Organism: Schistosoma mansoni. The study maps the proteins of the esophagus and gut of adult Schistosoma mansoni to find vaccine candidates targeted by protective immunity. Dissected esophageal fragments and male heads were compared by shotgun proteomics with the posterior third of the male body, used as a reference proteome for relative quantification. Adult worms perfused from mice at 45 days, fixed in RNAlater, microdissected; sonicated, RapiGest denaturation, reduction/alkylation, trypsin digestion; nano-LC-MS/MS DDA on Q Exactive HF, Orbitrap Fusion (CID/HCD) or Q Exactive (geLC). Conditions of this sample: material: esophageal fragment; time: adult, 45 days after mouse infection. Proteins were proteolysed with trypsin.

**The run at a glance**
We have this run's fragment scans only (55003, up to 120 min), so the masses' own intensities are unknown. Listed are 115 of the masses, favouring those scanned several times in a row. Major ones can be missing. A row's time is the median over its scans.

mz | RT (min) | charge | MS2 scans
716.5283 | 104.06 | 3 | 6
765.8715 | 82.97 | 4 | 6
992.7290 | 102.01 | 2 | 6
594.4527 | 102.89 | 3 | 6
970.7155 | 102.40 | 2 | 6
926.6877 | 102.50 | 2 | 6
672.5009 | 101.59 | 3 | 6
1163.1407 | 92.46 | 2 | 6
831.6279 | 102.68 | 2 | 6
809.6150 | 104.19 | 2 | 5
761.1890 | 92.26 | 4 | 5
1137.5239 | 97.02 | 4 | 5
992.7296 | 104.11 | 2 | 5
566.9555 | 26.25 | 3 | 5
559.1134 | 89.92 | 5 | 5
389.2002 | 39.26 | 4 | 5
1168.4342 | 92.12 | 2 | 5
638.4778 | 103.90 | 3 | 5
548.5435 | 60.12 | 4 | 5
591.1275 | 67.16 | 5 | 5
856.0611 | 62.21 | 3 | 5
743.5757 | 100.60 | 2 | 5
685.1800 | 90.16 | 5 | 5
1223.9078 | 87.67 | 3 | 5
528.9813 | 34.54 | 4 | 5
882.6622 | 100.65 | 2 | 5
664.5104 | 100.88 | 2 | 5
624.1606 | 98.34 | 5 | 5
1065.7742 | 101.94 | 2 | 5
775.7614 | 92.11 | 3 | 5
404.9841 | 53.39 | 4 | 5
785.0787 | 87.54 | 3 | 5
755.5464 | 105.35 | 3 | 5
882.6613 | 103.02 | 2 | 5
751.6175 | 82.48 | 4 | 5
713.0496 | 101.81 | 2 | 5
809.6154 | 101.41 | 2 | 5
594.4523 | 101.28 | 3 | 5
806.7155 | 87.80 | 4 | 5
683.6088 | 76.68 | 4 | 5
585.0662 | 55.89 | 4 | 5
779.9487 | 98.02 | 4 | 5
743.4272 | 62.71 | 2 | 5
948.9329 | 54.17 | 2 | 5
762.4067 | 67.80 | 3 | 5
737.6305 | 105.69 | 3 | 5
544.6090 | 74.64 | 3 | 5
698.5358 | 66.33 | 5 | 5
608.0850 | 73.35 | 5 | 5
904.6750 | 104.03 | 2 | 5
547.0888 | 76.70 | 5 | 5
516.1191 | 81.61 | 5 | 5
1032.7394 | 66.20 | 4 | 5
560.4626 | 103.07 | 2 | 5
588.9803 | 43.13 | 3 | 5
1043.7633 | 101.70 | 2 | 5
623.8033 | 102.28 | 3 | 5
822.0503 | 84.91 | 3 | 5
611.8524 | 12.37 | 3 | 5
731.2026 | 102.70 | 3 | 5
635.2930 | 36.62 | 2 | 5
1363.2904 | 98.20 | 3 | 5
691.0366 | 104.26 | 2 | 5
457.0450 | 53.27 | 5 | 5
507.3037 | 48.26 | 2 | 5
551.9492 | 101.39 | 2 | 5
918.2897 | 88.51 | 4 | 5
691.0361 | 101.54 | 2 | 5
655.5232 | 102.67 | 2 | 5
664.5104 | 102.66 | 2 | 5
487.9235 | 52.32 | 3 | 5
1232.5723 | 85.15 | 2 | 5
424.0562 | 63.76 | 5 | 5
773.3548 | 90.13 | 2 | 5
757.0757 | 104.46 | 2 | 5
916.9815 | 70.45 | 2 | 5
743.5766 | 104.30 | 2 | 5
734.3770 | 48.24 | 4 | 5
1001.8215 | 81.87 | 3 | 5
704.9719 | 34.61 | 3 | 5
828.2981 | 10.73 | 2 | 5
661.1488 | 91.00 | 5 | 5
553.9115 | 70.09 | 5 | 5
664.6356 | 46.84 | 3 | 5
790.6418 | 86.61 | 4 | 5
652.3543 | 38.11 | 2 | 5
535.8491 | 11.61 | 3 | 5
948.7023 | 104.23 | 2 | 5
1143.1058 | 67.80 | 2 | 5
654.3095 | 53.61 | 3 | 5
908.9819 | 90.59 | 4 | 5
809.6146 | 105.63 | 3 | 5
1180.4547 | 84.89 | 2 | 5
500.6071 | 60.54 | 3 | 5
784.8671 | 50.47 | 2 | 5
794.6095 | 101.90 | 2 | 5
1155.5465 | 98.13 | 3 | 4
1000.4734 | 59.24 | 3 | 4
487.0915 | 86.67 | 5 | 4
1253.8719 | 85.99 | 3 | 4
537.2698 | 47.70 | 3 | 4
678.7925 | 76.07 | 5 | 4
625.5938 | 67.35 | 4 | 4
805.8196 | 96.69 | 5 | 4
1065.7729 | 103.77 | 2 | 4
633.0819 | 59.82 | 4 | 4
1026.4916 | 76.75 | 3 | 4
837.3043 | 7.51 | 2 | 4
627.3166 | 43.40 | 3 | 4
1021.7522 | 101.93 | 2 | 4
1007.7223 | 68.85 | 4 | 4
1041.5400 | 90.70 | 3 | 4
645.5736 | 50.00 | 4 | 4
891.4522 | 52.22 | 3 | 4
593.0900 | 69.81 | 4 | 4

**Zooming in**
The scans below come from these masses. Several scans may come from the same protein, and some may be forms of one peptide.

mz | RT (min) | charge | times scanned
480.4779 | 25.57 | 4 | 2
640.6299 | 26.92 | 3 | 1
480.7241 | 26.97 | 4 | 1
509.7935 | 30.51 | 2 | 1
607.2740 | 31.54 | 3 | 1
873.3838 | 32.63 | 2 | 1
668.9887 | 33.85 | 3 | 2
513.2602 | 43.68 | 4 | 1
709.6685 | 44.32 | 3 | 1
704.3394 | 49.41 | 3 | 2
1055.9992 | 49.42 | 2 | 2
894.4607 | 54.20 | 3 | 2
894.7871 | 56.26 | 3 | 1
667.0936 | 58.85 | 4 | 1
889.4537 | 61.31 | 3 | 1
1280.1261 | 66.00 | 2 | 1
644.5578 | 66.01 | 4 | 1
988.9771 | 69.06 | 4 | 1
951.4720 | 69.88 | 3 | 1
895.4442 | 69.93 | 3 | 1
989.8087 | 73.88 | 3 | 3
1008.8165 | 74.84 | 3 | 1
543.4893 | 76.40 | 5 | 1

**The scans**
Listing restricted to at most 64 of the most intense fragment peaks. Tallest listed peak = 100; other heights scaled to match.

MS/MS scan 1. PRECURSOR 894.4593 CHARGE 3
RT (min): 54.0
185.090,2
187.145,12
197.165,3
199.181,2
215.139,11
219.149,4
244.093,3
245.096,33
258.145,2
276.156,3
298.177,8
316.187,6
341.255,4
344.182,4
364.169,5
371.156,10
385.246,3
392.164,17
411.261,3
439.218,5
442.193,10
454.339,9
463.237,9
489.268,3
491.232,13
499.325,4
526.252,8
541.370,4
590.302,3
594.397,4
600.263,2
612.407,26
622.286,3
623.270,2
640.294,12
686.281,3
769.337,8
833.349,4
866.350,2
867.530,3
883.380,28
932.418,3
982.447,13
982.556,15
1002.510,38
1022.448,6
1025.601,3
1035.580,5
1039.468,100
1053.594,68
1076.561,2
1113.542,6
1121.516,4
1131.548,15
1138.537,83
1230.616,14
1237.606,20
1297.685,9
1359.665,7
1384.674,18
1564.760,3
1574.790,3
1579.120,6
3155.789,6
Ranking:
  KVIISAPSADAPM[Oxidation]FVVGVNENSYEK | 99%
Explained peaks: PS internal at 185.09; NE internal at 244.09; PM[Oxidation] internal at 245.10; y_2-H2O at 258.15; y_2 at 276.16; b_3 at 341.26; PSAD internal at 371.16; IISA internal at 385.25; PM[Oxidation]F internal at 392.16; y_3 at 439.22; y_7++ at 442.19; b_4 at 454.34; PM[Oxidation]FV internal at 491.23; y_4 at 526.25; b_5 at 541.37; PM[Oxidation]FVV internal at 590.30; b_6-H2O at 594.40; b_6 at 612.41; y_5-H2O at 622.29; y_5-NH3 at 623.27; y_5 at 640.29; y_6 at 769.34; y_7-NH3 at 866.35; b_9 at 867.53; y_7 at 883.38; y_8 at 982.45; b_10 at 982.56; y_9-NH3 at 1022.45; a_11 at 1025.60; b_11-H2O at 1035.58; y_9 at 1039.47; b_11 at 1053.59; y_10-NH3 at 1121.52; y_10 at 1138.54; y_11 at 1237.61; b_13 at 1297.69; y_12 at 1384.67; y_14-CH4SO at 1564.76
Likely also present: TITLEVEPSDTIENVK/2 at m/z 894.47, with b_2 at 215.14; b_3 at 316.19; y_4 at 489.27; y_9 at 1002.51; y_10 at 1131.55; y_11 at 1230.62; y_12 at 1359.67

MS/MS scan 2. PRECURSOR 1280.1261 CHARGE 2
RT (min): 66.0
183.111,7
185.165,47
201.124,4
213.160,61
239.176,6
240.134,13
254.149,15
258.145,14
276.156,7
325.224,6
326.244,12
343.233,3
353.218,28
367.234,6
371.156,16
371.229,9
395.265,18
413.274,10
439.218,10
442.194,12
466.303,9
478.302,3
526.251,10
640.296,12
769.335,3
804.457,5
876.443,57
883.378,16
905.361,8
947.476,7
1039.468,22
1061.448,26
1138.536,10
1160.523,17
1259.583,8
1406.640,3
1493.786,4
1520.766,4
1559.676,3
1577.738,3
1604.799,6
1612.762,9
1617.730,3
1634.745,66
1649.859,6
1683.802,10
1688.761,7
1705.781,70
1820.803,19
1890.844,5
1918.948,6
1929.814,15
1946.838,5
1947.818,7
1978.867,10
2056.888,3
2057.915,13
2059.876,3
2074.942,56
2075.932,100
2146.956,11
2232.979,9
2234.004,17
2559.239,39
Relative to scan 1, this peptide measures about 122.12 Da lighter. Shared peaks include that scan's y_2, y_3, y_4, y_5, y_6, y_7, y_9 and y_10.
Ranking:
  VIISAPSADAPMFVVGVNENSYEK with a sodium ion in place of a proton (+21.982 Da); the site is not settled | 90%
Explained peaks: IS-H2O internal at 183.11; a_2 at 185.17; IS internal at 201.12; b_2 at 213.16; y_2-H2O at 258.15; y_2 at 276.16; b_3 at 326.24; b_4-H2O at 395.27; b_4 at 413.27; y_3 at 439.22; b_5-H2O at 466.30; y_4 at 526.25; y_5 at 640.30; y_6 at 769.34; b_9 at 876.44; y_7 at 883.38; b_10 at 947.48; y_9 at 1039.47; y_10 at 1138.54; b_15 at 1520.77; y_14 at 1612.76; y_15 at 1683.80; y_16 at 1820.80; y_18 at 1978.87; y_19-H2O at 2057.92; y_19 at 2075.93; y_20 at 2146.96; y_21 at 2234.00; parent at 2559.24

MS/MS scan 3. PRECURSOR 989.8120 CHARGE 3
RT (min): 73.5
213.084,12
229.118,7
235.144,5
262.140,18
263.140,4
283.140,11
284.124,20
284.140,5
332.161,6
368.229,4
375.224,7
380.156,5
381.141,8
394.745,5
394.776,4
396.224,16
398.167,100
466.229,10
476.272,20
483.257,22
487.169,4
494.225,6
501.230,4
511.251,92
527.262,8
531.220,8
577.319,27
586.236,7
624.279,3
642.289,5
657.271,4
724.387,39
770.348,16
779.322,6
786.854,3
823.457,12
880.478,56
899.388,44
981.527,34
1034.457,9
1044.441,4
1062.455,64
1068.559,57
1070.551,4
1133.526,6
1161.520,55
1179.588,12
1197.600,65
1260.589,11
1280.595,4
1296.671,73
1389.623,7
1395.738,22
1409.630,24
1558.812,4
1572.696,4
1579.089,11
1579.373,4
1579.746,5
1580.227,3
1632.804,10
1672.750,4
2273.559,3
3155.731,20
Ranking:
  DPANIPWDKDGAEYVVESTGVFTTIDK | 99%
Explained peaks: b_2 at 213.08; VE internal at 229.12; YV-CO internal at 235.14; y_2 at 262.14; YV internal at 263.14; PAN internal at 283.14; b_3 at 284.12; PW internal at 284.14; y_3 at 375.22; b_4-H2O at 380.16; b_4-NH3 at 381.14; PANI internal at 396.22; b_4 at 398.17; y_4 at 476.27; a_5 at 483.26; b_5-NH3 at 494.23; b_5 at 511.25; PWDK internal at 527.26; y_5 at 577.32; PWDKD internal at 642.29; y_6 at 724.39; b_14++ at 786.85; y_7 at 823.46; y_8 at 880.48; y_9 at 981.53; y_10 at 1068.56; y_11-H2O at 1179.59; y_11 at 1197.60; b_12 at 1280.60; y_12 at 1296.67; y_13 at 1395.74; b_13 at 1409.63; y_14 at 1558.81; b_14 at 1572.70

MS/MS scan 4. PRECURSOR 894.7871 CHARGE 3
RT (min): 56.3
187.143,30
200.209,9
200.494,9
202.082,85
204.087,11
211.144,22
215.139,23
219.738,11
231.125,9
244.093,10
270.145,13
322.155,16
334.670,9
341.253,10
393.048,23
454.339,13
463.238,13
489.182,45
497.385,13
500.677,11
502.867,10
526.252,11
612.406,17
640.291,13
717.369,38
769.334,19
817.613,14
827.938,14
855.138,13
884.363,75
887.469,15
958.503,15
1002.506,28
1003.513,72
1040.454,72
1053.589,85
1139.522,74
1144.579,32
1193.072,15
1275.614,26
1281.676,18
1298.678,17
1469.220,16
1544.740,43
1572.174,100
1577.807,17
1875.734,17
Compared with scan 1, the neutral mass is about 0.98 Da heavier. Recurring here: that scan's b_3, b_4, b_6, b_11, y_4, y_5 and y_6. Moved by the same mass: scan 1's y_7 to 884.36, y_9 to 1040.45, y_10 to 1139.52.
Ranking:
  KVIISAPSADAPM[Oxidation]FVVGVN[Deamidated]ENSYEK | 75%
  KVIISAPSADAP[Oxidation]MFVVGVN[Deamidated]ENSYEK | 15%
Explained peaks, taking the likeliest candidate: b_2-NH3 at 211.14; b_3 at 341.25; b_4 at 454.34; y_4 at 526.25; b_6 at 612.41; y_5 at 640.29; y_6 at 769.33; y_7 at 884.36; y_9 at 1040.45; b_11 at 1053.59; y_10 at 1139.52

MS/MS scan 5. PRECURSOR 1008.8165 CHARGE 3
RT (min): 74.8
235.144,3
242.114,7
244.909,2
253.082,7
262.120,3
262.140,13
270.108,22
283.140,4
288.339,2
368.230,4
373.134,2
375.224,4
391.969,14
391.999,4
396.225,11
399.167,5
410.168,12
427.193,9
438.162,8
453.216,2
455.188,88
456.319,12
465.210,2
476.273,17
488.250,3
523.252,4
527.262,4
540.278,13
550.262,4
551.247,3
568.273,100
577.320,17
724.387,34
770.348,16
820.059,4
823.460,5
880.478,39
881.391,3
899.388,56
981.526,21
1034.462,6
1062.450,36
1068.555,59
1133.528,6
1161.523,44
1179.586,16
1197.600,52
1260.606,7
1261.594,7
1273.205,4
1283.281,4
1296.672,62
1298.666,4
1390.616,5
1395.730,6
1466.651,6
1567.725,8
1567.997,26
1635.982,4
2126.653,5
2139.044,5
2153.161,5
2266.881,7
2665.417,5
Against scan 3, the neutral mass is about 57.01 Da heavier. The peaks in common include scan 3's y_6, y_7, y_8, y_9, y_10, y_11, y_12 and y_13. Shifted by that mass: that scan's b_4 to 455.19, b_5 to 568.27, b_13 to 1466.65.
Ranking:
  [Carbamidomethyl]-DPANIPWDKDGAEYVVESTGVFTTIDK | 60%
Explained peaks: a_2 at 242.11; y_2 at 262.14; b_2 at 270.11; PAN internal at 283.14; DGAE internal at 373.13; y_3 at 375.22; PANI internal at 396.23; PWD internal at 399.17; a_4 at 427.19; b_4-NH3 at 438.16; b_4 at 455.19; y_4 at 476.27; PWDK internal at 527.26; a_5 at 540.28; b_5-H2O at 550.26; b_5-NH3 at 551.25; b_5 at 568.27; y_5 at 577.32; y_6 at 724.39; y_7 at 823.46; y_8 at 880.48; y_9 at 981.53; y_10 at 1068.56; y_11-H2O at 1179.59; y_11 at 1197.60; y_12 at 1296.67; y_13 at 1395.73; b_13 at 1466.65

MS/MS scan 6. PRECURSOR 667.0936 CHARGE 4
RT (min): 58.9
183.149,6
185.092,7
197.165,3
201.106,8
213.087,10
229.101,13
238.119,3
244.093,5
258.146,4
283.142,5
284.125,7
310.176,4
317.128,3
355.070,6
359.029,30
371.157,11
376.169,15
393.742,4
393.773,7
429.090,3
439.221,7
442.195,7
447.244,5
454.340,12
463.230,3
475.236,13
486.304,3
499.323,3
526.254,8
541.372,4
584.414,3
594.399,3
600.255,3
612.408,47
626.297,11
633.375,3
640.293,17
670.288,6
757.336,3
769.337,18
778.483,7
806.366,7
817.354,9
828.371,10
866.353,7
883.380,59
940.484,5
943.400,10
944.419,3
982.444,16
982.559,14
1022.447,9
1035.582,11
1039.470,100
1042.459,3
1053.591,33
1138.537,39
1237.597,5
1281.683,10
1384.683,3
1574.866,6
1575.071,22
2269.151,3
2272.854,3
Relative to scan 1, the neutral mass is about 16.01 Da lighter. Recurring here: that scan's y_6, y_7, y_7++, y_8, y_9, y_10, y_11 and y_12. Moved by the same mass: scan 1's b_13 to 1281.68.
Ranking:
  KVIISAPSADAPMFVVGVNENSYEK | 99%
Explained peaks: PS internal at 185.09; PM-CO internal at 201.11; PM internal at 229.10; NE internal at 244.09; y_2-H2O at 258.15; DAP internal at 284.13; PSAD internal at 371.16; y_6-H2O++ at 376.17; y_3 at 439.22; y_7++ at 442.20; b_4 at 454.34; PMFV internal at 475.24; y_4 at 526.25; b_5 at 541.37; a_6 at 584.41; b_6-H2O at 594.40; b_6 at 612.41; y_5 at 640.29; y_6 at 769.34; b_8-H2O at 778.48; y_7-NH3 at 866.35; y_7 at 883.38; y_8 at 982.44; b_10 at 982.56; y_9-NH3 at 1022.45; b_11-H2O at 1035.58; y_9 at 1039.47; b_11 at 1053.59; y_10 at 1138.54; y_11 at 1237.60; b_13 at 1281.68; y_12 at 1384.68
Likely also present: NGKYDLDFKNPHSAESTWLSPDAMANMYK/5 at m/z 666.91, with y_2 at 310.18; b_4 at 463.23; y_5 at 626.30; y_6 at 757.34; b_7 at 806.37; y_7 at 828.37; y_8 at 943.40

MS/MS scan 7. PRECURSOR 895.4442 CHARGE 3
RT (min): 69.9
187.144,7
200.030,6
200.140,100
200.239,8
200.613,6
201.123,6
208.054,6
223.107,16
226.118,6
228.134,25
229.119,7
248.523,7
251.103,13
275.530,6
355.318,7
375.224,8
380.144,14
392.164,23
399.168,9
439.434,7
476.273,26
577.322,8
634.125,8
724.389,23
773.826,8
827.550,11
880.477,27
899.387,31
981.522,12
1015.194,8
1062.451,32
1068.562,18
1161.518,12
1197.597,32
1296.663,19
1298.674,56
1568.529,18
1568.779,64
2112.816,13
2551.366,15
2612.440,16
Relative to scan 3, the neutral mass is about 283.10 Da lighter. Shared peaks include scan 3's y_4, y_5, y_6, y_8, y_9, y_10, y_11 and y_12.
Ranking:
  NIPWDKDGAEYVVESTGVFTTIDK | 90%
Explained peaks: a_2 at 200.14; VE-CO internal at 201.12; b_2 at 228.13; VE internal at 229.12; y_3 at 375.22; PWD internal at 399.17; y_4 at 476.27; y_5 at 577.32; y_6 at 724.39; y_8 at 880.48; y_9 at 981.52; y_10 at 1068.56; y_11 at 1197.60; y_12 at 1296.66

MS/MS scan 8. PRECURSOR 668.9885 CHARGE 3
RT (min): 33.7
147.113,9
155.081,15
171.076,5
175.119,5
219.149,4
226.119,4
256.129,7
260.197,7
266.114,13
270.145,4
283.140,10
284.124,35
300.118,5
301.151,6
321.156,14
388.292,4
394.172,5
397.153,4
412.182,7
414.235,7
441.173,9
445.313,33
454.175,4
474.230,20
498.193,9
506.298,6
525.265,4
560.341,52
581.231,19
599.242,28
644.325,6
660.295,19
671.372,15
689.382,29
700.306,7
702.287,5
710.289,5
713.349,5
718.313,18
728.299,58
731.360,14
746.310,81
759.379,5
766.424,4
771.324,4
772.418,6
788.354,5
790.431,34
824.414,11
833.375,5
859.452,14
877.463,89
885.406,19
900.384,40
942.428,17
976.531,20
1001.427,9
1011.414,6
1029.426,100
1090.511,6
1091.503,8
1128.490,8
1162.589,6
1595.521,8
Ranking:
  DSTHGTFPGEVSTEN[Deamidated]GKLK | 65%
Explained peaks: y_1 at 147.11; PG internal at 155.08; y_2 at 260.20; PGE-H2O internal at 266.11; PGE internal at 284.12; N[Deamidated]GK internal at 301.15; y_3 at 388.29; N[Deamidated]GKL internal at 414.24; b_4 at 441.17; y_4 at 445.31; b_5 at 498.19; y_5 at 560.34; b_6-H2O at 581.23; b_6 at 599.24; y_6-H2O at 671.37; y_6 at 689.38; a_7 at 718.31; b_7-H2O at 728.30; b_7 at 746.31; y_7-H2O at 772.42; y_7 at 790.43; y_8-H2O at 859.45; y_8 at 877.46; b_9 at 900.38; y_9 at 976.53; a_10 at 1001.43; b_10-H2O at 1011.41; b_10 at 1029.43; b_11 at 1128.49; y_11 at 1162.59

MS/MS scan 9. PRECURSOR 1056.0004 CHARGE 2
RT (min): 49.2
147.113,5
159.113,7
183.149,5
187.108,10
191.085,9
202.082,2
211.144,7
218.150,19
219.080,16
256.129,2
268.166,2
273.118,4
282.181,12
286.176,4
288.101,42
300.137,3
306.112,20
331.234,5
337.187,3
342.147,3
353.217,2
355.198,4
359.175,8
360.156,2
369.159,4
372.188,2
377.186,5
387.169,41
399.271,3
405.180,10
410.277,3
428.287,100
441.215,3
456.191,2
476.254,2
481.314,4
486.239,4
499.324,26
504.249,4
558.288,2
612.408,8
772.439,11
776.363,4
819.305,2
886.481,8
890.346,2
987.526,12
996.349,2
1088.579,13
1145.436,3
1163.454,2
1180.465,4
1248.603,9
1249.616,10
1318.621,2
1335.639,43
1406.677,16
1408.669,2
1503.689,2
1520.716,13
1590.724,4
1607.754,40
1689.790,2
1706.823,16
Ranking:
  SMSVVSNASC[Carbamidomethyl]TTNC[Carbamidomethyl]LAPLAK | 99%
Explained peaks: y_1 at 147.11; SV-CO internal at 159.11; PL-CO internal at 183.15; SV internal at 187.11; a_2 at 191.09; SN internal at 202.08; PL internal at 211.14; y_2 at 218.15; b_2 at 219.08; SVV-H2O internal at 268.17; SNA internal at 273.12; LAP internal at 282.18; SVV internal at 286.18; b_3-H2O at 288.10; b_3 at 306.11; y_3 at 331.23; APLA internal at 353.22; VSNA internal at 372.19; a_4 at 377.19; b_4-H2O at 387.17; b_4 at 405.18; y_4-H2O at 410.28; y_4 at 428.29; a_5 at 476.25; b_5-H2O at 486.24; y_5 at 499.32; b_5 at 504.25; y_6 at 612.41; y_7 at 772.44; b_8 at 776.36; y_8 at 886.48; y_9 at 987.53; y_10 at 1088.58; y_11 at 1248.60; y_11 13C at 1249.62; y_12-NH3 at 1318.62; y_12 at 1335.64; y_13 at 1406.68; y_14-NH3 at 1503.69; y_14 at 1520.72; y_15-NH3 at 1590.72; y_15 at 1607.75; y_16-NH3 at 1689.79; y_16 at 1706.82

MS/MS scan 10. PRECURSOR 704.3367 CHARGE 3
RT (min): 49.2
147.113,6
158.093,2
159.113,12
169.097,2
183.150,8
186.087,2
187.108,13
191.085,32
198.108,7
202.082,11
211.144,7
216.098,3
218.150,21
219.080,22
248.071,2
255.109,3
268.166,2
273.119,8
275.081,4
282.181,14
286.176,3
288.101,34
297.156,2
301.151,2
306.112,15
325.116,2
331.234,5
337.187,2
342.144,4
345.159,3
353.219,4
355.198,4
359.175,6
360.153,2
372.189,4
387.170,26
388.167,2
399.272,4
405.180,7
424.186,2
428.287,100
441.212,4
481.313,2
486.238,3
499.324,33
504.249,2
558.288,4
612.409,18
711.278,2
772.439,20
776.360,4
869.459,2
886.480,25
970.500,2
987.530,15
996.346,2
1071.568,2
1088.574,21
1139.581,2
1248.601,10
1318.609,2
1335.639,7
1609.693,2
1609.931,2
Same neutral mass as scan 9, in a different charge state and at about the same time. Recurring here: that scan's y_5, y_6, y_7, y_8, y_9, y_10, y_11 and y_12.
Ranking:
  SMSVVSNASC[Carbamidomethyl]TTNC[Carbamidomethyl]LAPLAK | 99%
Explained peaks: y_1 at 147.11; NA-CO internal at 158.09; SV-CO internal at 159.11; AP internal at 169.10; PL-CO internal at 183.15; NA internal at 186.09; SV internal at 187.11; a_2 at 191.09; SN internal at 202.08; PL internal at 211.14; TN internal at 216.10; y_2 at 218.15; b_2 at 219.08; SC[Carbamidomethyl] internal at 248.07; SNA-H2O internal at 255.11; SVV-H2O internal at 268.17; SNA internal at 273.12; NC[Carbamidomethyl] internal at 275.08; LAP internal at 282.18; SVV internal at 286.18; b_3-H2O at 288.10; VSN internal at 301.15; b_3 at 306.11; y_3 at 331.23; C[Carbamidomethyl]LA internal at 345.16; APLA internal at 353.22; SNAS internal at 360.15; VSNA internal at 372.19; b_4-H2O at 387.17; NC[Carbamidomethyl]L internal at 388.17; b_4 at 405.18; y_4 at 428.29; b_5-H2O at 486.24; y_5 at 499.32; b_5 at 504.25; y_6 at 612.41; y_7 at 772.44; b_8 at 776.36; y_8-NH3 at 869.46; y_8 at 886.48; y_9-NH3 at 970.50; y_9 at 987.53; y_10 at 1088.57; y_11 at 1248.60; y_12-NH3 at 1318.61; y_12 at 1335.64

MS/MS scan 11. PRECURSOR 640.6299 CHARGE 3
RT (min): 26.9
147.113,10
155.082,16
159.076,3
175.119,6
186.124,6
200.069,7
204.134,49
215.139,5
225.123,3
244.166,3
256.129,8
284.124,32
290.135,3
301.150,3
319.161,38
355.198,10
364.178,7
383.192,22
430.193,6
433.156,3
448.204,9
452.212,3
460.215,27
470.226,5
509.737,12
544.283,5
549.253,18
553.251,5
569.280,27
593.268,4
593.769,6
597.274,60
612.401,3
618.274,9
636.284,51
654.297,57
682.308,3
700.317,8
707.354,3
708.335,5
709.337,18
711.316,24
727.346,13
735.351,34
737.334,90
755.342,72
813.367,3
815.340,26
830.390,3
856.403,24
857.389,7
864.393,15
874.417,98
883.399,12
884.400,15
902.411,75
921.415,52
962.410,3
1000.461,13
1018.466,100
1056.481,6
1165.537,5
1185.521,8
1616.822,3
Ranking:
  RDSTHGTFPGEVSTEN[Deamidated]GK | 99%
Explained peaks: y_1 at 147.11; PG internal at 155.08; GT internal at 159.08; y_2-H2O at 186.12; y_2 at 204.13; PGE internal at 284.12; b_5-H2O++ at 290.14; y_3-H2O at 301.15; y_3 at 319.16; PGEV internal at 383.19; y_4-H2O at 430.19; STEN[Deamidated] internal at 433.16; y_4 at 448.20; b_4 at 460.22; PGEVS internal at 470.23; y_10++ at 509.74; y_5 at 549.25; a_5 at 569.28; b_11++ at 593.27; b_5 at 597.27; y_6-H2O at 618.27; y_6 at 636.28; b_6 at 654.30; a_7 at 727.35; y_7 at 735.35; b_7-H2O at 737.33; b_7 at 755.34; y_8 at 864.39; a_8 at 874.42; b_8-H2O at 884.40; b_8 at 902.41; y_9 at 921.42; y_10-H2O at 1000.46; y_10 at 1018.47; b_10 at 1056.48; y_11 at 1165.54; b_11 at 1185.52

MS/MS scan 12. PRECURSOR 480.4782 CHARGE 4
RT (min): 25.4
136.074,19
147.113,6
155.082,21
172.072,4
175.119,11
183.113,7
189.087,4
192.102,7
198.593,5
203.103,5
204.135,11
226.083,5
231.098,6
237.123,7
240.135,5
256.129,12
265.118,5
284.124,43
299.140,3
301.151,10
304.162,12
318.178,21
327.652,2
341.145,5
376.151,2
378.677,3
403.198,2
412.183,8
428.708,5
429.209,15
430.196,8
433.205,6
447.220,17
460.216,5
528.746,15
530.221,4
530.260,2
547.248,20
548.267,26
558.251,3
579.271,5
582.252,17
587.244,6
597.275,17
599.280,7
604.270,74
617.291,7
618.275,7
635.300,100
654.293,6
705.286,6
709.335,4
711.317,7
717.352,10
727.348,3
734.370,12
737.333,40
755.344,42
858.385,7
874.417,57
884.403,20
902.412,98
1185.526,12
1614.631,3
Against scan 11, this peptide measures about 0.98 Da lighter. The peaks in common include scan 11's b_4, b_5, b_6, b_7, b_8, b_11, y_1 and y_2. Moved by the same mass: scan 11's y_3 to 318.18, y_4 to 447.22, y_5 to 548.27, y_6 to 635.30, y_7 to 734.37.
Ranking:
  RDSTHGTFPGEVSTENGK | 99%
Explained peaks: y_1 at 147.11; PG internal at 155.08; NG internal at 172.07; ST internal at 189.09; TE-CO internal at 203.10; y_2 at 204.14; TE internal at 231.10; PGE internal at 284.12; b_5++ at 299.14; y_3-NH3 at 301.15; y_3 at 318.18; b_6++ at 327.65; GTFP internal at 403.20; y_4-H2O at 429.21; y_4-NH3 at 430.20; y_4 at 447.22; b_4 at 460.22; b_10++ at 528.75; y_5-H2O at 530.26; y_5 at 548.27; b_5 at 597.28; y_6-H2O at 617.29; y_6-NH3 at 618.28; y_6 at 635.30; b_6 at 654.29; a_7 at 727.35; y_7 at 734.37; b_7-H2O at 737.33; b_7 at 755.34; b_16++ at 858.39; a_8 at 874.42; b_8-H2O at 884.40; b_8 at 902.41; b_11 at 1185.53

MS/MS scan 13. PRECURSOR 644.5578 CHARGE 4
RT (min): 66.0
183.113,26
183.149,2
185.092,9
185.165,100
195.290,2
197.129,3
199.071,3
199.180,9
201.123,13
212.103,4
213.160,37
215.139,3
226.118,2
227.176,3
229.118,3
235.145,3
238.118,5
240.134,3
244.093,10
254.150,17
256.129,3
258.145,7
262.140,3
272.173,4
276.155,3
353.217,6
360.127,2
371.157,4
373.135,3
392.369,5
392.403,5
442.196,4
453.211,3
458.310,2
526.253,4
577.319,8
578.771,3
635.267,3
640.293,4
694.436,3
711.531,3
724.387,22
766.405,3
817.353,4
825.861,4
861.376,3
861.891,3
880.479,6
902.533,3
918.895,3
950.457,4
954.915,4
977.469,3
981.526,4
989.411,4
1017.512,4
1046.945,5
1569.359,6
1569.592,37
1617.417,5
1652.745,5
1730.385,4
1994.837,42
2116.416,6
Ranking:
  VIISAPSADAPMFVVGVNENSYEK, carrying a calcium ion in place of two protons (+37.947 Da) at an undetermined site | 40%
Explained peaks: IS-H2O internal at 183.11; PS internal at 185.09; a_2 at 185.17; II-CO internal at 199.18; IS internal at 201.12; b_2 at 213.16; II internal at 227.18; SAP-H2O internal at 238.12; SAP internal at 256.13; y_2-H2O at 258.15; y_2 at 276.16; PSAD internal at 371.16; PSADA internal at 442.20; y_4 at 526.25; y_5 at 640.29; y_14-NH3++ at 817.35; y_14++ at 825.86; y_15++ at 861.38; y_16++ at 918.90; y_18-NH3++ at 989.41; y_18 at 1994.84

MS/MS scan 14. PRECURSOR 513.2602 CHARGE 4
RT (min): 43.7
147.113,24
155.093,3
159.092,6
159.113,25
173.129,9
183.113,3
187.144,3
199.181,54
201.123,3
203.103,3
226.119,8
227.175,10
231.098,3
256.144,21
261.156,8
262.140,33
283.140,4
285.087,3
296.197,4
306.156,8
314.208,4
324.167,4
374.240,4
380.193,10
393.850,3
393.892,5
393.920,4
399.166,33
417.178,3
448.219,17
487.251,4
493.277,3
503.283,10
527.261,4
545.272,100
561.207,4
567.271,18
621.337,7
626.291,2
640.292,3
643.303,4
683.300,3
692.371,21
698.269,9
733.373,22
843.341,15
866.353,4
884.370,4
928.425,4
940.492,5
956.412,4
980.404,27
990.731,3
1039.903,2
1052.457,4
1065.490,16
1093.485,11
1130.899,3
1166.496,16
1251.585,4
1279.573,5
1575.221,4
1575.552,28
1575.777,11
Ranking:
  LISVHC[Carbamidomethyl]ERDPANIPWDK | 90%
Explained peaks: y_1 at 147.11; immonium W at 159.09; a_2 at 199.18; b_2 at 227.18; y_2 at 262.14; PAN internal at 283.14; b_3-H2O at 296.20; SVH-H2O internal at 306.16; b_3 at 314.21; SVH internal at 324.17; PWD internal at 399.17; y_3 at 448.22; y_4-H2O at 527.26; y_4 at 545.27; C[Carbamidomethyl]ERD internal at 561.21; y_8 at 940.49
Likely also present: IEHIQALTEELNK/3 at m/z 513.28, with y_2 at 261.16; y_3 at 374.24; b_3 at 380.19; b_4 at 493.28; y_4 at 503.28; b_5 at 621.34; b_6 at 692.37; y_6 at 733.37

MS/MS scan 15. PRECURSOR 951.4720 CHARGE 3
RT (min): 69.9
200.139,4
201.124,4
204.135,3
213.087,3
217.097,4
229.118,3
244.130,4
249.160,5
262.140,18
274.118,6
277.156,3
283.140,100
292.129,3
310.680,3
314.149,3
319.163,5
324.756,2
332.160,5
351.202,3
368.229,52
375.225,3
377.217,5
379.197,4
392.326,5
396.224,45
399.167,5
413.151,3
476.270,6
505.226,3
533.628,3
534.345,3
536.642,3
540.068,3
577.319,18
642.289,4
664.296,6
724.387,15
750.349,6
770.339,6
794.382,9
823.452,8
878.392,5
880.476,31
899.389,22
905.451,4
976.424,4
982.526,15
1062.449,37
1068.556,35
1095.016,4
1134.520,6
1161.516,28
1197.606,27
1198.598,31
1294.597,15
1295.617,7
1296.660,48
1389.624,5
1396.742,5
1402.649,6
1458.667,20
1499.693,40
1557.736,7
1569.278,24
Relative to scan 3, the neutral mass is about 115.02 Da lighter. Shared peaks include that scan's y_4, y_5, y_6, y_7, y_8, y_10, y_11 and y_12. Moved by the same mass: scan 3's b_4 to 283.14 (b_3 here), b_5 to 396.22 (b_4 here), b_13 to 1294.60 (b_12 here).
Ranking:
  PANIPWDKDGAEYVVESTGVFTTIDK | 99%
Explained peaks: VE-CO internal at 201.12; VE internal at 229.12; y_2-H2O at 244.13; y_2 at 262.14; b_3 at 283.14; a_4 at 368.23; y_3 at 375.23; b_4-NH3 at 379.20; b_4 at 396.22; PWD internal at 399.17; y_4 at 476.27; y_5 at 577.32; PWDKD internal at 642.29; y_6 at 724.39; b_7 at 794.38; y_7 at 823.45; y_8 at 880.48; b_8-NH3 at 905.45; y_10 at 1068.56; y_11 at 1197.61; b_12 at 1294.60; y_12 at 1296.66

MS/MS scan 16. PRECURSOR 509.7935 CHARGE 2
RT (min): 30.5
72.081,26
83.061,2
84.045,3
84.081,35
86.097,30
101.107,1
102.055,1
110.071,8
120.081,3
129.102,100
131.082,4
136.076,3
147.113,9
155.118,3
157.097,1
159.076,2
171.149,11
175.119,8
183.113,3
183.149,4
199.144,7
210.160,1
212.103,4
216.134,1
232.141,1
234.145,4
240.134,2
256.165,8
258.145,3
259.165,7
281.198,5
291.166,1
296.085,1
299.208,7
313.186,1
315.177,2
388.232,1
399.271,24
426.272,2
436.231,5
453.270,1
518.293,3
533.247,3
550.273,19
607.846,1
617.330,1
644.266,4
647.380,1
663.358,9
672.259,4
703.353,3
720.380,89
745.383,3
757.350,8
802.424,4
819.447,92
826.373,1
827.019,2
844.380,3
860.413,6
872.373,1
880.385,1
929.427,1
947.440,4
Ranking:
  AKVGINGFGR | 99%
Explained peaks: immonium V at 72.08; immonium K-NH3 at 84.08; immonium L/I at 86.10; immonium K at 101.11; immonium F at 120.08; VG-CO internal at 129.10; VG internal at 157.10; y_1 at 175.12; b_2-NH3 at 183.11; y_2 at 232.14; b_3-H2O at 281.20; b_3 at 299.21; y_4 at 436.23; y_5-NH3 at 533.25; y_5 at 550.27; y_6 at 663.36; y_7-NH3 at 703.35; y_7 at 720.38; y_8-NH3 at 802.42; y_8 at 819.45

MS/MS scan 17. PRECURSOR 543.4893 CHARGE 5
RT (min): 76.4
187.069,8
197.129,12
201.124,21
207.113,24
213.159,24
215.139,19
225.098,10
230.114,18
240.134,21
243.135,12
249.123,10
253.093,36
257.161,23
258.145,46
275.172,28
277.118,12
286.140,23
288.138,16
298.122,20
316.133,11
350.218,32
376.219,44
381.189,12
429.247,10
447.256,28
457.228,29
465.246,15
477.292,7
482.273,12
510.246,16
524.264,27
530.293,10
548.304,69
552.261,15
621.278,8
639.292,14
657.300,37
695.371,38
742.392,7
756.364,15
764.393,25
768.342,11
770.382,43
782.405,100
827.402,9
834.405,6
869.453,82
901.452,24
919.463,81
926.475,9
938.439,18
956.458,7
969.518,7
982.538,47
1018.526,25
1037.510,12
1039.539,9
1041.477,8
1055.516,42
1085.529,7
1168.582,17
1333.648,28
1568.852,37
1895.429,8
Ranking:
  VIHDKFEIVEGLMT[Dehydrated]TVHSFTATQK | 35%
  VIHDKFEIVEGLMTT[Dehydrated]VHSFTATQK | 35%
  VIHDKFEIVE[Dehydrated]GLMTTVHSFTATQK | 20%
Explained peaks, taking the likeliest candidate: TV internal at 201.12; b_2 at 213.16; EI-CO internal at 215.14; HS internal at 225.10; TQ internal at 230.11; EI internal at 243.14; FT internal at 249.12; HD internal at 253.09; y_2-H2O at 257.16; y_2-NH3 at 258.15; y_2 at 275.17; FE internal at 277.12; VEG internal at 286.14; MT[Dehydrated]T-H2O internal at 298.12; MT[Dehydrated]T internal at 316.13; b_3 at 350.22; y_3 at 376.22; HDK internal at 381.19; y_4-H2O at 429.25; y_4 at 447.26; b_4 at 465.25; y_5-H2O at 530.29; y_5 at 548.30; y_6 at 695.37; y_7-H2O at 764.39; y_7 at 782.41; b_7 at 869.45; y_8-H2O at 901.45; y_8 at 919.46; b_8 at 982.54; y_9 at 1018.53; y_12 at 1333.65

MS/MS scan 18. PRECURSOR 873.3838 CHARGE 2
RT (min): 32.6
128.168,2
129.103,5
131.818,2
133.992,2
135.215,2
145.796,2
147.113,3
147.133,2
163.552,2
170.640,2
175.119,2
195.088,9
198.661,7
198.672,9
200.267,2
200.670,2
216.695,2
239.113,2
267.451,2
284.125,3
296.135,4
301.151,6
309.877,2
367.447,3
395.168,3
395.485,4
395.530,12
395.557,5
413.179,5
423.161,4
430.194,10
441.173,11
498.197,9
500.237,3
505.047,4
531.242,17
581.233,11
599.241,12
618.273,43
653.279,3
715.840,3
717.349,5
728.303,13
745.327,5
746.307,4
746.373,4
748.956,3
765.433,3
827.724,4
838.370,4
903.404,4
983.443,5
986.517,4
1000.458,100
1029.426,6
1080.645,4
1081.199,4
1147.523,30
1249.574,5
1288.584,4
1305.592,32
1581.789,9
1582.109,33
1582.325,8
Ranking:
  DSTHGTFPGEVSTEN[Ammonia-loss]GK | 75%
Explained peaks: y_1-H2O at 129.10; y_1 at 147.11; HG internal at 195.09; TH internal at 239.11; y_3-NH3 at 284.13; THG internal at 296.14; y_3 at 301.15; b_8-H2O++ at 413.18; b_4-H2O at 423.16; y_4 at 430.19; b_4 at 441.17; b_5 at 498.20; y_5 at 531.24; b_6-H2O at 581.23; b_6 at 599.24; y_6 at 618.27; y_7 at 717.35; b_7-H2O at 728.30; b_7 at 746.31; y_9 at 903.40; y_10 at 1000.46; b_10 at 1029.43; y_11 at 1147.52; y_13 at 1305.59

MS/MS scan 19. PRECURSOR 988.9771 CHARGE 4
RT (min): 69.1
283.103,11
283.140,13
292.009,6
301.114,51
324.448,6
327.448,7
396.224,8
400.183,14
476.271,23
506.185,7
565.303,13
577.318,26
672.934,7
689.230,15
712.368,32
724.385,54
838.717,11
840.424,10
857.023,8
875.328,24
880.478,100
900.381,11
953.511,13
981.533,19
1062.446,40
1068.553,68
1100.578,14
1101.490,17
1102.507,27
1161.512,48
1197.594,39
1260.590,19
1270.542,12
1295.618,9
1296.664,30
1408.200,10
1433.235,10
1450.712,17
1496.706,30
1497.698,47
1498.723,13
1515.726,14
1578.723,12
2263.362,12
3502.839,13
Ranking:
  LISVHC[Trioxidation]ERDPANIPWDKDGAEYVVESTGVFTTIDK | 35%
Explained peaks: PAN internal at 283.14; PANI internal at 396.22; b_10+++ at 400.18; y_4 at 476.27; y_5 at 577.32; y_6 at 724.39; y_8 at 880.48; y_9 at 981.53; y_10 at 1068.55; b_9 at 1101.49; y_11 at 1197.59; y_12 at 1296.66; b_13 at 1496.71; b_13 13C at 1497.70

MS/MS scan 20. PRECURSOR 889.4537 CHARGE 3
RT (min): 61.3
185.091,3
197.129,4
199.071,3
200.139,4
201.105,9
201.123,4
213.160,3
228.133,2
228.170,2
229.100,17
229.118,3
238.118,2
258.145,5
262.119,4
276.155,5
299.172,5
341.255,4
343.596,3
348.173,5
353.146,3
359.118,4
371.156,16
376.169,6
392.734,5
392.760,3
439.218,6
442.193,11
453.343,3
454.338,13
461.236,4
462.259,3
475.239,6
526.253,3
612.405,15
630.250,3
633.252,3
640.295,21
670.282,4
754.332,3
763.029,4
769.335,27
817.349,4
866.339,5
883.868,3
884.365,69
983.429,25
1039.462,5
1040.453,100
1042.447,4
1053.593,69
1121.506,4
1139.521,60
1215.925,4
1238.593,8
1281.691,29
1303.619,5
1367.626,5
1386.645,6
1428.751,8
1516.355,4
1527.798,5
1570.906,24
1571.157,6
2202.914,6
Against scan 6, this peptide measures about 0.99 Da heavier. The peaks in common include scan 6's b_4, b_6, b_11, b_13, y_3, y_4, y_5 and y_6. Shifted by that mass: that scan's y_7 to 884.37, y_8 to 983.43, y_9 to 1040.45, y_10 to 1139.52, y_11 to 1238.59.
Ranking:
  KVIISAPSADAPMFVVGVN[Deamidated]ENSYEK | 99%
Explained peaks: PS internal at 185.09; PM-CO internal at 201.11; IS internal at 201.12; VI internal at 213.16; b_2 at 228.17; PM internal at 229.10; y_2-H2O at 258.15; y_2 at 276.16; b_3 at 341.26; N[Deamidated]EN internal at 359.12; PSAD internal at 371.16; y_6-H2O++ at 376.17; y_3 at 439.22; PSADA internal at 442.19; b_4 at 454.34; PMFV internal at 475.24; y_4 at 526.25; b_6 at 612.41; y_5 at 640.30; y_6 at 769.34; y_7 at 884.37; y_8 at 983.43; y_9 at 1040.45; b_11 at 1053.59; y_10-H2O at 1121.51; y_10 at 1139.52; y_11 at 1238.59; b_13 at 1281.69; b_14 at 1428.75

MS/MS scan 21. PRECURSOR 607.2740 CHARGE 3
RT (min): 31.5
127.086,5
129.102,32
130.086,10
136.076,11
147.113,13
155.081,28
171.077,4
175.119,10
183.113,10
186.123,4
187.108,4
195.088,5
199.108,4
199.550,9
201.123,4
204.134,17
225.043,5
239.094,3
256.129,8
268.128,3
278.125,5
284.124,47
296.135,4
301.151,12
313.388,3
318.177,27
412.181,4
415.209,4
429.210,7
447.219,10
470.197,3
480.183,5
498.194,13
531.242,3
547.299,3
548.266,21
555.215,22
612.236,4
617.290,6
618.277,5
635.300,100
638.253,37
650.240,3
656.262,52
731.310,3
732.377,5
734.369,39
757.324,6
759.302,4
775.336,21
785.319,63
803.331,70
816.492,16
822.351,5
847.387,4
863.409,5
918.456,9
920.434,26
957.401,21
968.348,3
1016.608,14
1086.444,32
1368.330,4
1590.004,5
Compared with scan 12, this peptide measures about 99.08 Da lighter. Recurring here: scan 12's y_1, y_2, y_3, y_4, y_5, y_6 and y_7. Shifted by that mass: scan 12's b_5 to 498.19 (b_4 here), b_6 to 555.22 (b_5 here), b_7 to 656.26 (b_6 here), b_8 to 803.33 (b_7 here), b_11 to 1086.44 (b_10 here).
Ranking:
  [Carbamidomethyl]-DSTHGTFPGEVSTENGK | 70%
Explained peaks: PG-CO internal at 127.09; y_1-H2O at 129.10; y_1-NH3 at 130.09; y_1 at 147.11; PG internal at 155.08; y_2-H2O at 186.12; y_2-NH3 at 187.11; HG internal at 195.09; y_2 at 204.13; THG-H2O internal at 278.13; PGE internal at 284.12; THG internal at 296.14; y_3-NH3 at 301.15; y_3 at 318.18; y_4-H2O at 429.21; y_4 at 447.22; b_9-H2O++ at 470.20; b_4-H2O at 480.18; b_4 at 498.19; y_5-NH3 at 531.24; y_5 at 548.27; b_5 at 555.22; y_6-H2O at 617.29; y_6-NH3 at 618.28; y_6 at 635.30; b_6-H2O at 638.25; b_6 at 656.26; y_7 at 734.37; a_7 at 775.34; b_7-H2O at 785.32; b_7 at 803.33; y_8 at 863.41; y_9 at 920.43; b_9 at 957.40; b_10 at 1086.44

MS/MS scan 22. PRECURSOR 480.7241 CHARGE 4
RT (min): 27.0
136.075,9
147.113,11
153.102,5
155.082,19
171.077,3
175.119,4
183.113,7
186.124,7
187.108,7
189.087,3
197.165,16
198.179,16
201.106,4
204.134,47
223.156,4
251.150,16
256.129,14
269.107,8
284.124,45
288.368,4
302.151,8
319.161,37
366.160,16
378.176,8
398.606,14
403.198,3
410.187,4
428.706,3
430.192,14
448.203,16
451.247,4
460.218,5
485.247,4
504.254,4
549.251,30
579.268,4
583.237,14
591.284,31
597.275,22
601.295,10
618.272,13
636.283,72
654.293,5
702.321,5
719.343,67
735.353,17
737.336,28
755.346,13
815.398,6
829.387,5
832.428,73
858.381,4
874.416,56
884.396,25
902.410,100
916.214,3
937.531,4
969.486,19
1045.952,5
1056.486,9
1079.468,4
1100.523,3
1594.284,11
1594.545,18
The same neutral mass as scan 11, at another charge and at about the same time. Shared peaks include that scan's b_10, y_1, y_2, y_3, y_4, y_5, y_6 and y_7.
Ranking:
  RDSTHGTFPGEVSTEN[Deamidated]GK | 99%
Explained peaks: y_1 at 147.11; PG internal at 155.08; ST-H2O internal at 171.08; y_2-H2O at 186.12; y_2-NH3 at 187.11; ST internal at 189.09; y_2 at 204.13; PGE internal at 284.12; FPG internal at 302.15; y_3 at 319.16; b_7++ at 378.18; GTFP internal at 403.20; y_4-H2O at 430.19; y_4 at 448.20; b_4 at 460.22; y_5 at 549.25; b_5-H2O at 579.27; b_5 at 597.28; y_6-H2O at 618.27; y_6 at 636.28; b_6 at 654.29; y_7 at 735.35; b_7-H2O at 737.34; b_7 at 755.35; a_8 at 874.42; b_8-H2O at 884.40; b_8 at 902.41; b_10 at 1056.49

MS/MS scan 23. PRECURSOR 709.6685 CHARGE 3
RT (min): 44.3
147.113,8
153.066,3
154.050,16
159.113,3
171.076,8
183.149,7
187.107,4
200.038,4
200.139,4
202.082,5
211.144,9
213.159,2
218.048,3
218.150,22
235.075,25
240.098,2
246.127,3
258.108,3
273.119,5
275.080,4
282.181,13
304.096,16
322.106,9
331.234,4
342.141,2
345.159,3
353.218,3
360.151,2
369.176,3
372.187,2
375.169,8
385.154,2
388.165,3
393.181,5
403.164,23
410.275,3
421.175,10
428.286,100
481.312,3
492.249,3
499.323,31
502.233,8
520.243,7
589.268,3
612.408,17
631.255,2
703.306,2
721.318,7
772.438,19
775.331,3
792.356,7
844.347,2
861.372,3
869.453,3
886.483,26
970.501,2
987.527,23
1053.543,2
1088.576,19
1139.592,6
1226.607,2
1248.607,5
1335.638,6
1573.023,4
Compared with scan 10, this peptide measures about 16.00 Da heavier. The peaks in common include that scan's y_5, y_6, y_7, y_8, y_9, y_10, y_11 and y_12. Shifted by that mass: scan 10's b_2 to 235.08, b_3 to 322.11, b_4 to 421.18, b_5 to 520.24, b_8 to 792.36.
Ranking:
  SM[Oxidation]SVVSNASC[Carbamidomethyl]TTNC[Carbamidomethyl]LAPLAK | 99%
Explained peaks: y_1 at 147.11; SV-CO internal at 159.11; b_2-CH4SO at 171.08; PL-CO internal at 183.15; SV internal at 187.11; y_2-H2O at 200.14; SN internal at 202.08; PL internal at 211.14; y_2 at 218.15; b_2 at 235.08; b_3-CH4SO at 258.11; SNA internal at 273.12; NC[Carbamidomethyl] internal at 275.08; LAP internal at 282.18; b_3-H2O at 304.10; b_3 at 322.11; y_3 at 331.23; C[Carbamidomethyl]LA internal at 345.16; APLA internal at 353.22; SNAS internal at 360.15; VSNA internal at 372.19; NC[Carbamidomethyl]L internal at 388.17; a_4 at 393.18; b_4-H2O at 403.16; y_4-H2O at 410.28; b_4 at 421.18; y_4 at 428.29; a_5 at 492.25; y_5 at 499.32; b_5-H2O at 502.23; b_5 at 520.24; b_6-H2O at 589.27; y_6 at 612.41; b_7-H2O at 703.31; b_7 at 721.32; y_7 at 772.44; b_8-NH3 at 775.33; b_8 at 792.36; b_9-H2O at 861.37; y_8-NH3 at 869.45; y_8 at 886.48; y_9-NH3 at 970.50; y_9 at 987.53; y_10 at 1088.58; y_11 at 1248.61; y_12 at 1335.64

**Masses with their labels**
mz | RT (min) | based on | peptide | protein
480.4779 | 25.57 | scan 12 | RDSTHGTFPGEVSTENGK | Glyceraldehyde-3-phosphate dehydrogenase (P20287)
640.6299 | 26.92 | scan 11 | RDSTHGTFPGEVSTEN[Deamidated]GK | Glyceraldehyde-3-phosphate dehydrogenase (P20287)
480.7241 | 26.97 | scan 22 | RDSTHGTFPGEVSTEN[Deamidated]GK | Glyceraldehyde-3-phosphate dehydrogenase (P20287)
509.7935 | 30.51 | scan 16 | AKVGINGFGR | Glyceraldehyde-3-phosphate dehydrogenase (P20287)
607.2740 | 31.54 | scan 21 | [Carbamidomethyl]-DSTHGTFPGEVSTENGK (uncertain) | Glyceraldehyde-3-phosphate dehydrogenase (P20287), if the peptide is right
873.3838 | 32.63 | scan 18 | DSTHGTFPGEVSTEN[Ammonia-loss]GK (uncertain) | Glyceraldehyde-3-phosphate dehydrogenase (P20287), if the peptide is right
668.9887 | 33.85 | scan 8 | DSTHGTFPGEVSTEN[Deamidated]GKLK (uncertain) | Glyceraldehyde-3-phosphate dehydrogenase (P20287), if the peptide is right
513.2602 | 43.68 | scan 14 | LISVHC[Carbamidomethyl]ERDPANIPWDK | Glyceraldehyde-3-phosphate dehydrogenase (P20287)
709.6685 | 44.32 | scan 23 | SM[Oxidation]SVVSNASC[Carbamidomethyl]TTNC[Carbamidomethyl]LAPLAK | Glyceraldehyde-3-phosphate dehydrogenase (P20287)
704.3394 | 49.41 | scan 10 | SMSVVSNASC[Carbamidomethyl]TTNC[Carbamidomethyl]LAPLAK | Glyceraldehyde-3-phosphate dehydrogenase (P20287)
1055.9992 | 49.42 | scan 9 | SMSVVSNASC[Carbamidomethyl]TTNC[Carbamidomethyl]LAPLAK | Glyceraldehyde-3-phosphate dehydrogenase (P20287)
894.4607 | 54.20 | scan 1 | KVIISAPSADAPM[Oxidation]FVVGVNENSYEK | Glyceraldehyde-3-phosphate dehydrogenase (P20287)
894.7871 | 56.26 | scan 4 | KVIISAPSADAPM[Oxidation]FVVGVN[Deamidated]ENSYEK (site uncertain) | Glyceraldehyde-3-phosphate dehydrogenase (P20287)
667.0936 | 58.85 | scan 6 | KVIISAPSADAPMFVVGVNENSYEK | Glyceraldehyde-3-phosphate dehydrogenase (P20287)
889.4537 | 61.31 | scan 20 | KVIISAPSADAPMFVVGVN[Deamidated]ENSYEK | Glyceraldehyde-3-phosphate dehydrogenase (P20287)
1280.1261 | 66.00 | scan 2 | VIISAPSADAPMFVVGVNENSYEK with a sodium ion in place of a proton (+21.982 Da) (unlocalised) | Glyceraldehyde-3-phosphate dehydrogenase (P20287)
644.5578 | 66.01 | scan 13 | VIISAPSADAPMFVVGVNENSYEK with a calcium ion in place of two protons (+37.947 Da) (unlocalised) (only a guess) | Glyceraldehyde-3-phosphate dehydrogenase (P20287), if the peptide is right
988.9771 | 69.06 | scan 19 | LISVHC[Trioxidation]ERDPANIPWDKDGAEYVVESTGVFTTIDK (only a guess) | Glyceraldehyde-3-phosphate dehydrogenase (P20287), if the peptide is right
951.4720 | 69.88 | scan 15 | PANIPWDKDGAEYVVESTGVFTTIDK | Glyceraldehyde-3-phosphate dehydrogenase (P20287)
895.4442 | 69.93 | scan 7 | NIPWDKDGAEYVVESTGVFTTIDK | Glyceraldehyde-3-phosphate dehydrogenase (P20287)
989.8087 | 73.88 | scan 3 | DPANIPWDKDGAEYVVESTGVFTTIDK | Glyceraldehyde-3-phosphate dehydrogenase (P20287)
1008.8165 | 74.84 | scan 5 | [Carbamidomethyl]-DPANIPWDKDGAEYVVESTGVFTTIDK (uncertain) | Glyceraldehyde-3-phosphate dehydrogenase (P20287), if the peptide is right
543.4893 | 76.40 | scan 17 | VIHDKFEIVEGLMT[Dehydrated]TVHSFTATQK (site uncertain) | Glyceraldehyde-3-phosphate dehydrogenase (P20287)

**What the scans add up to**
- Scans 1, 2, 3, 4, 6, 7, 9, 10, 11, 12, 14, 15, 16, 17, 20, 22 and 23: 10 peptides of Glyceraldehyde-3-phosphate dehydrogenase (P20287). These scans cover residues 4-13, 49-66, 73-107 and 119-187 of its 338 residues. Scans 5, 8, 13, 18, 19 and 21 may belong here too.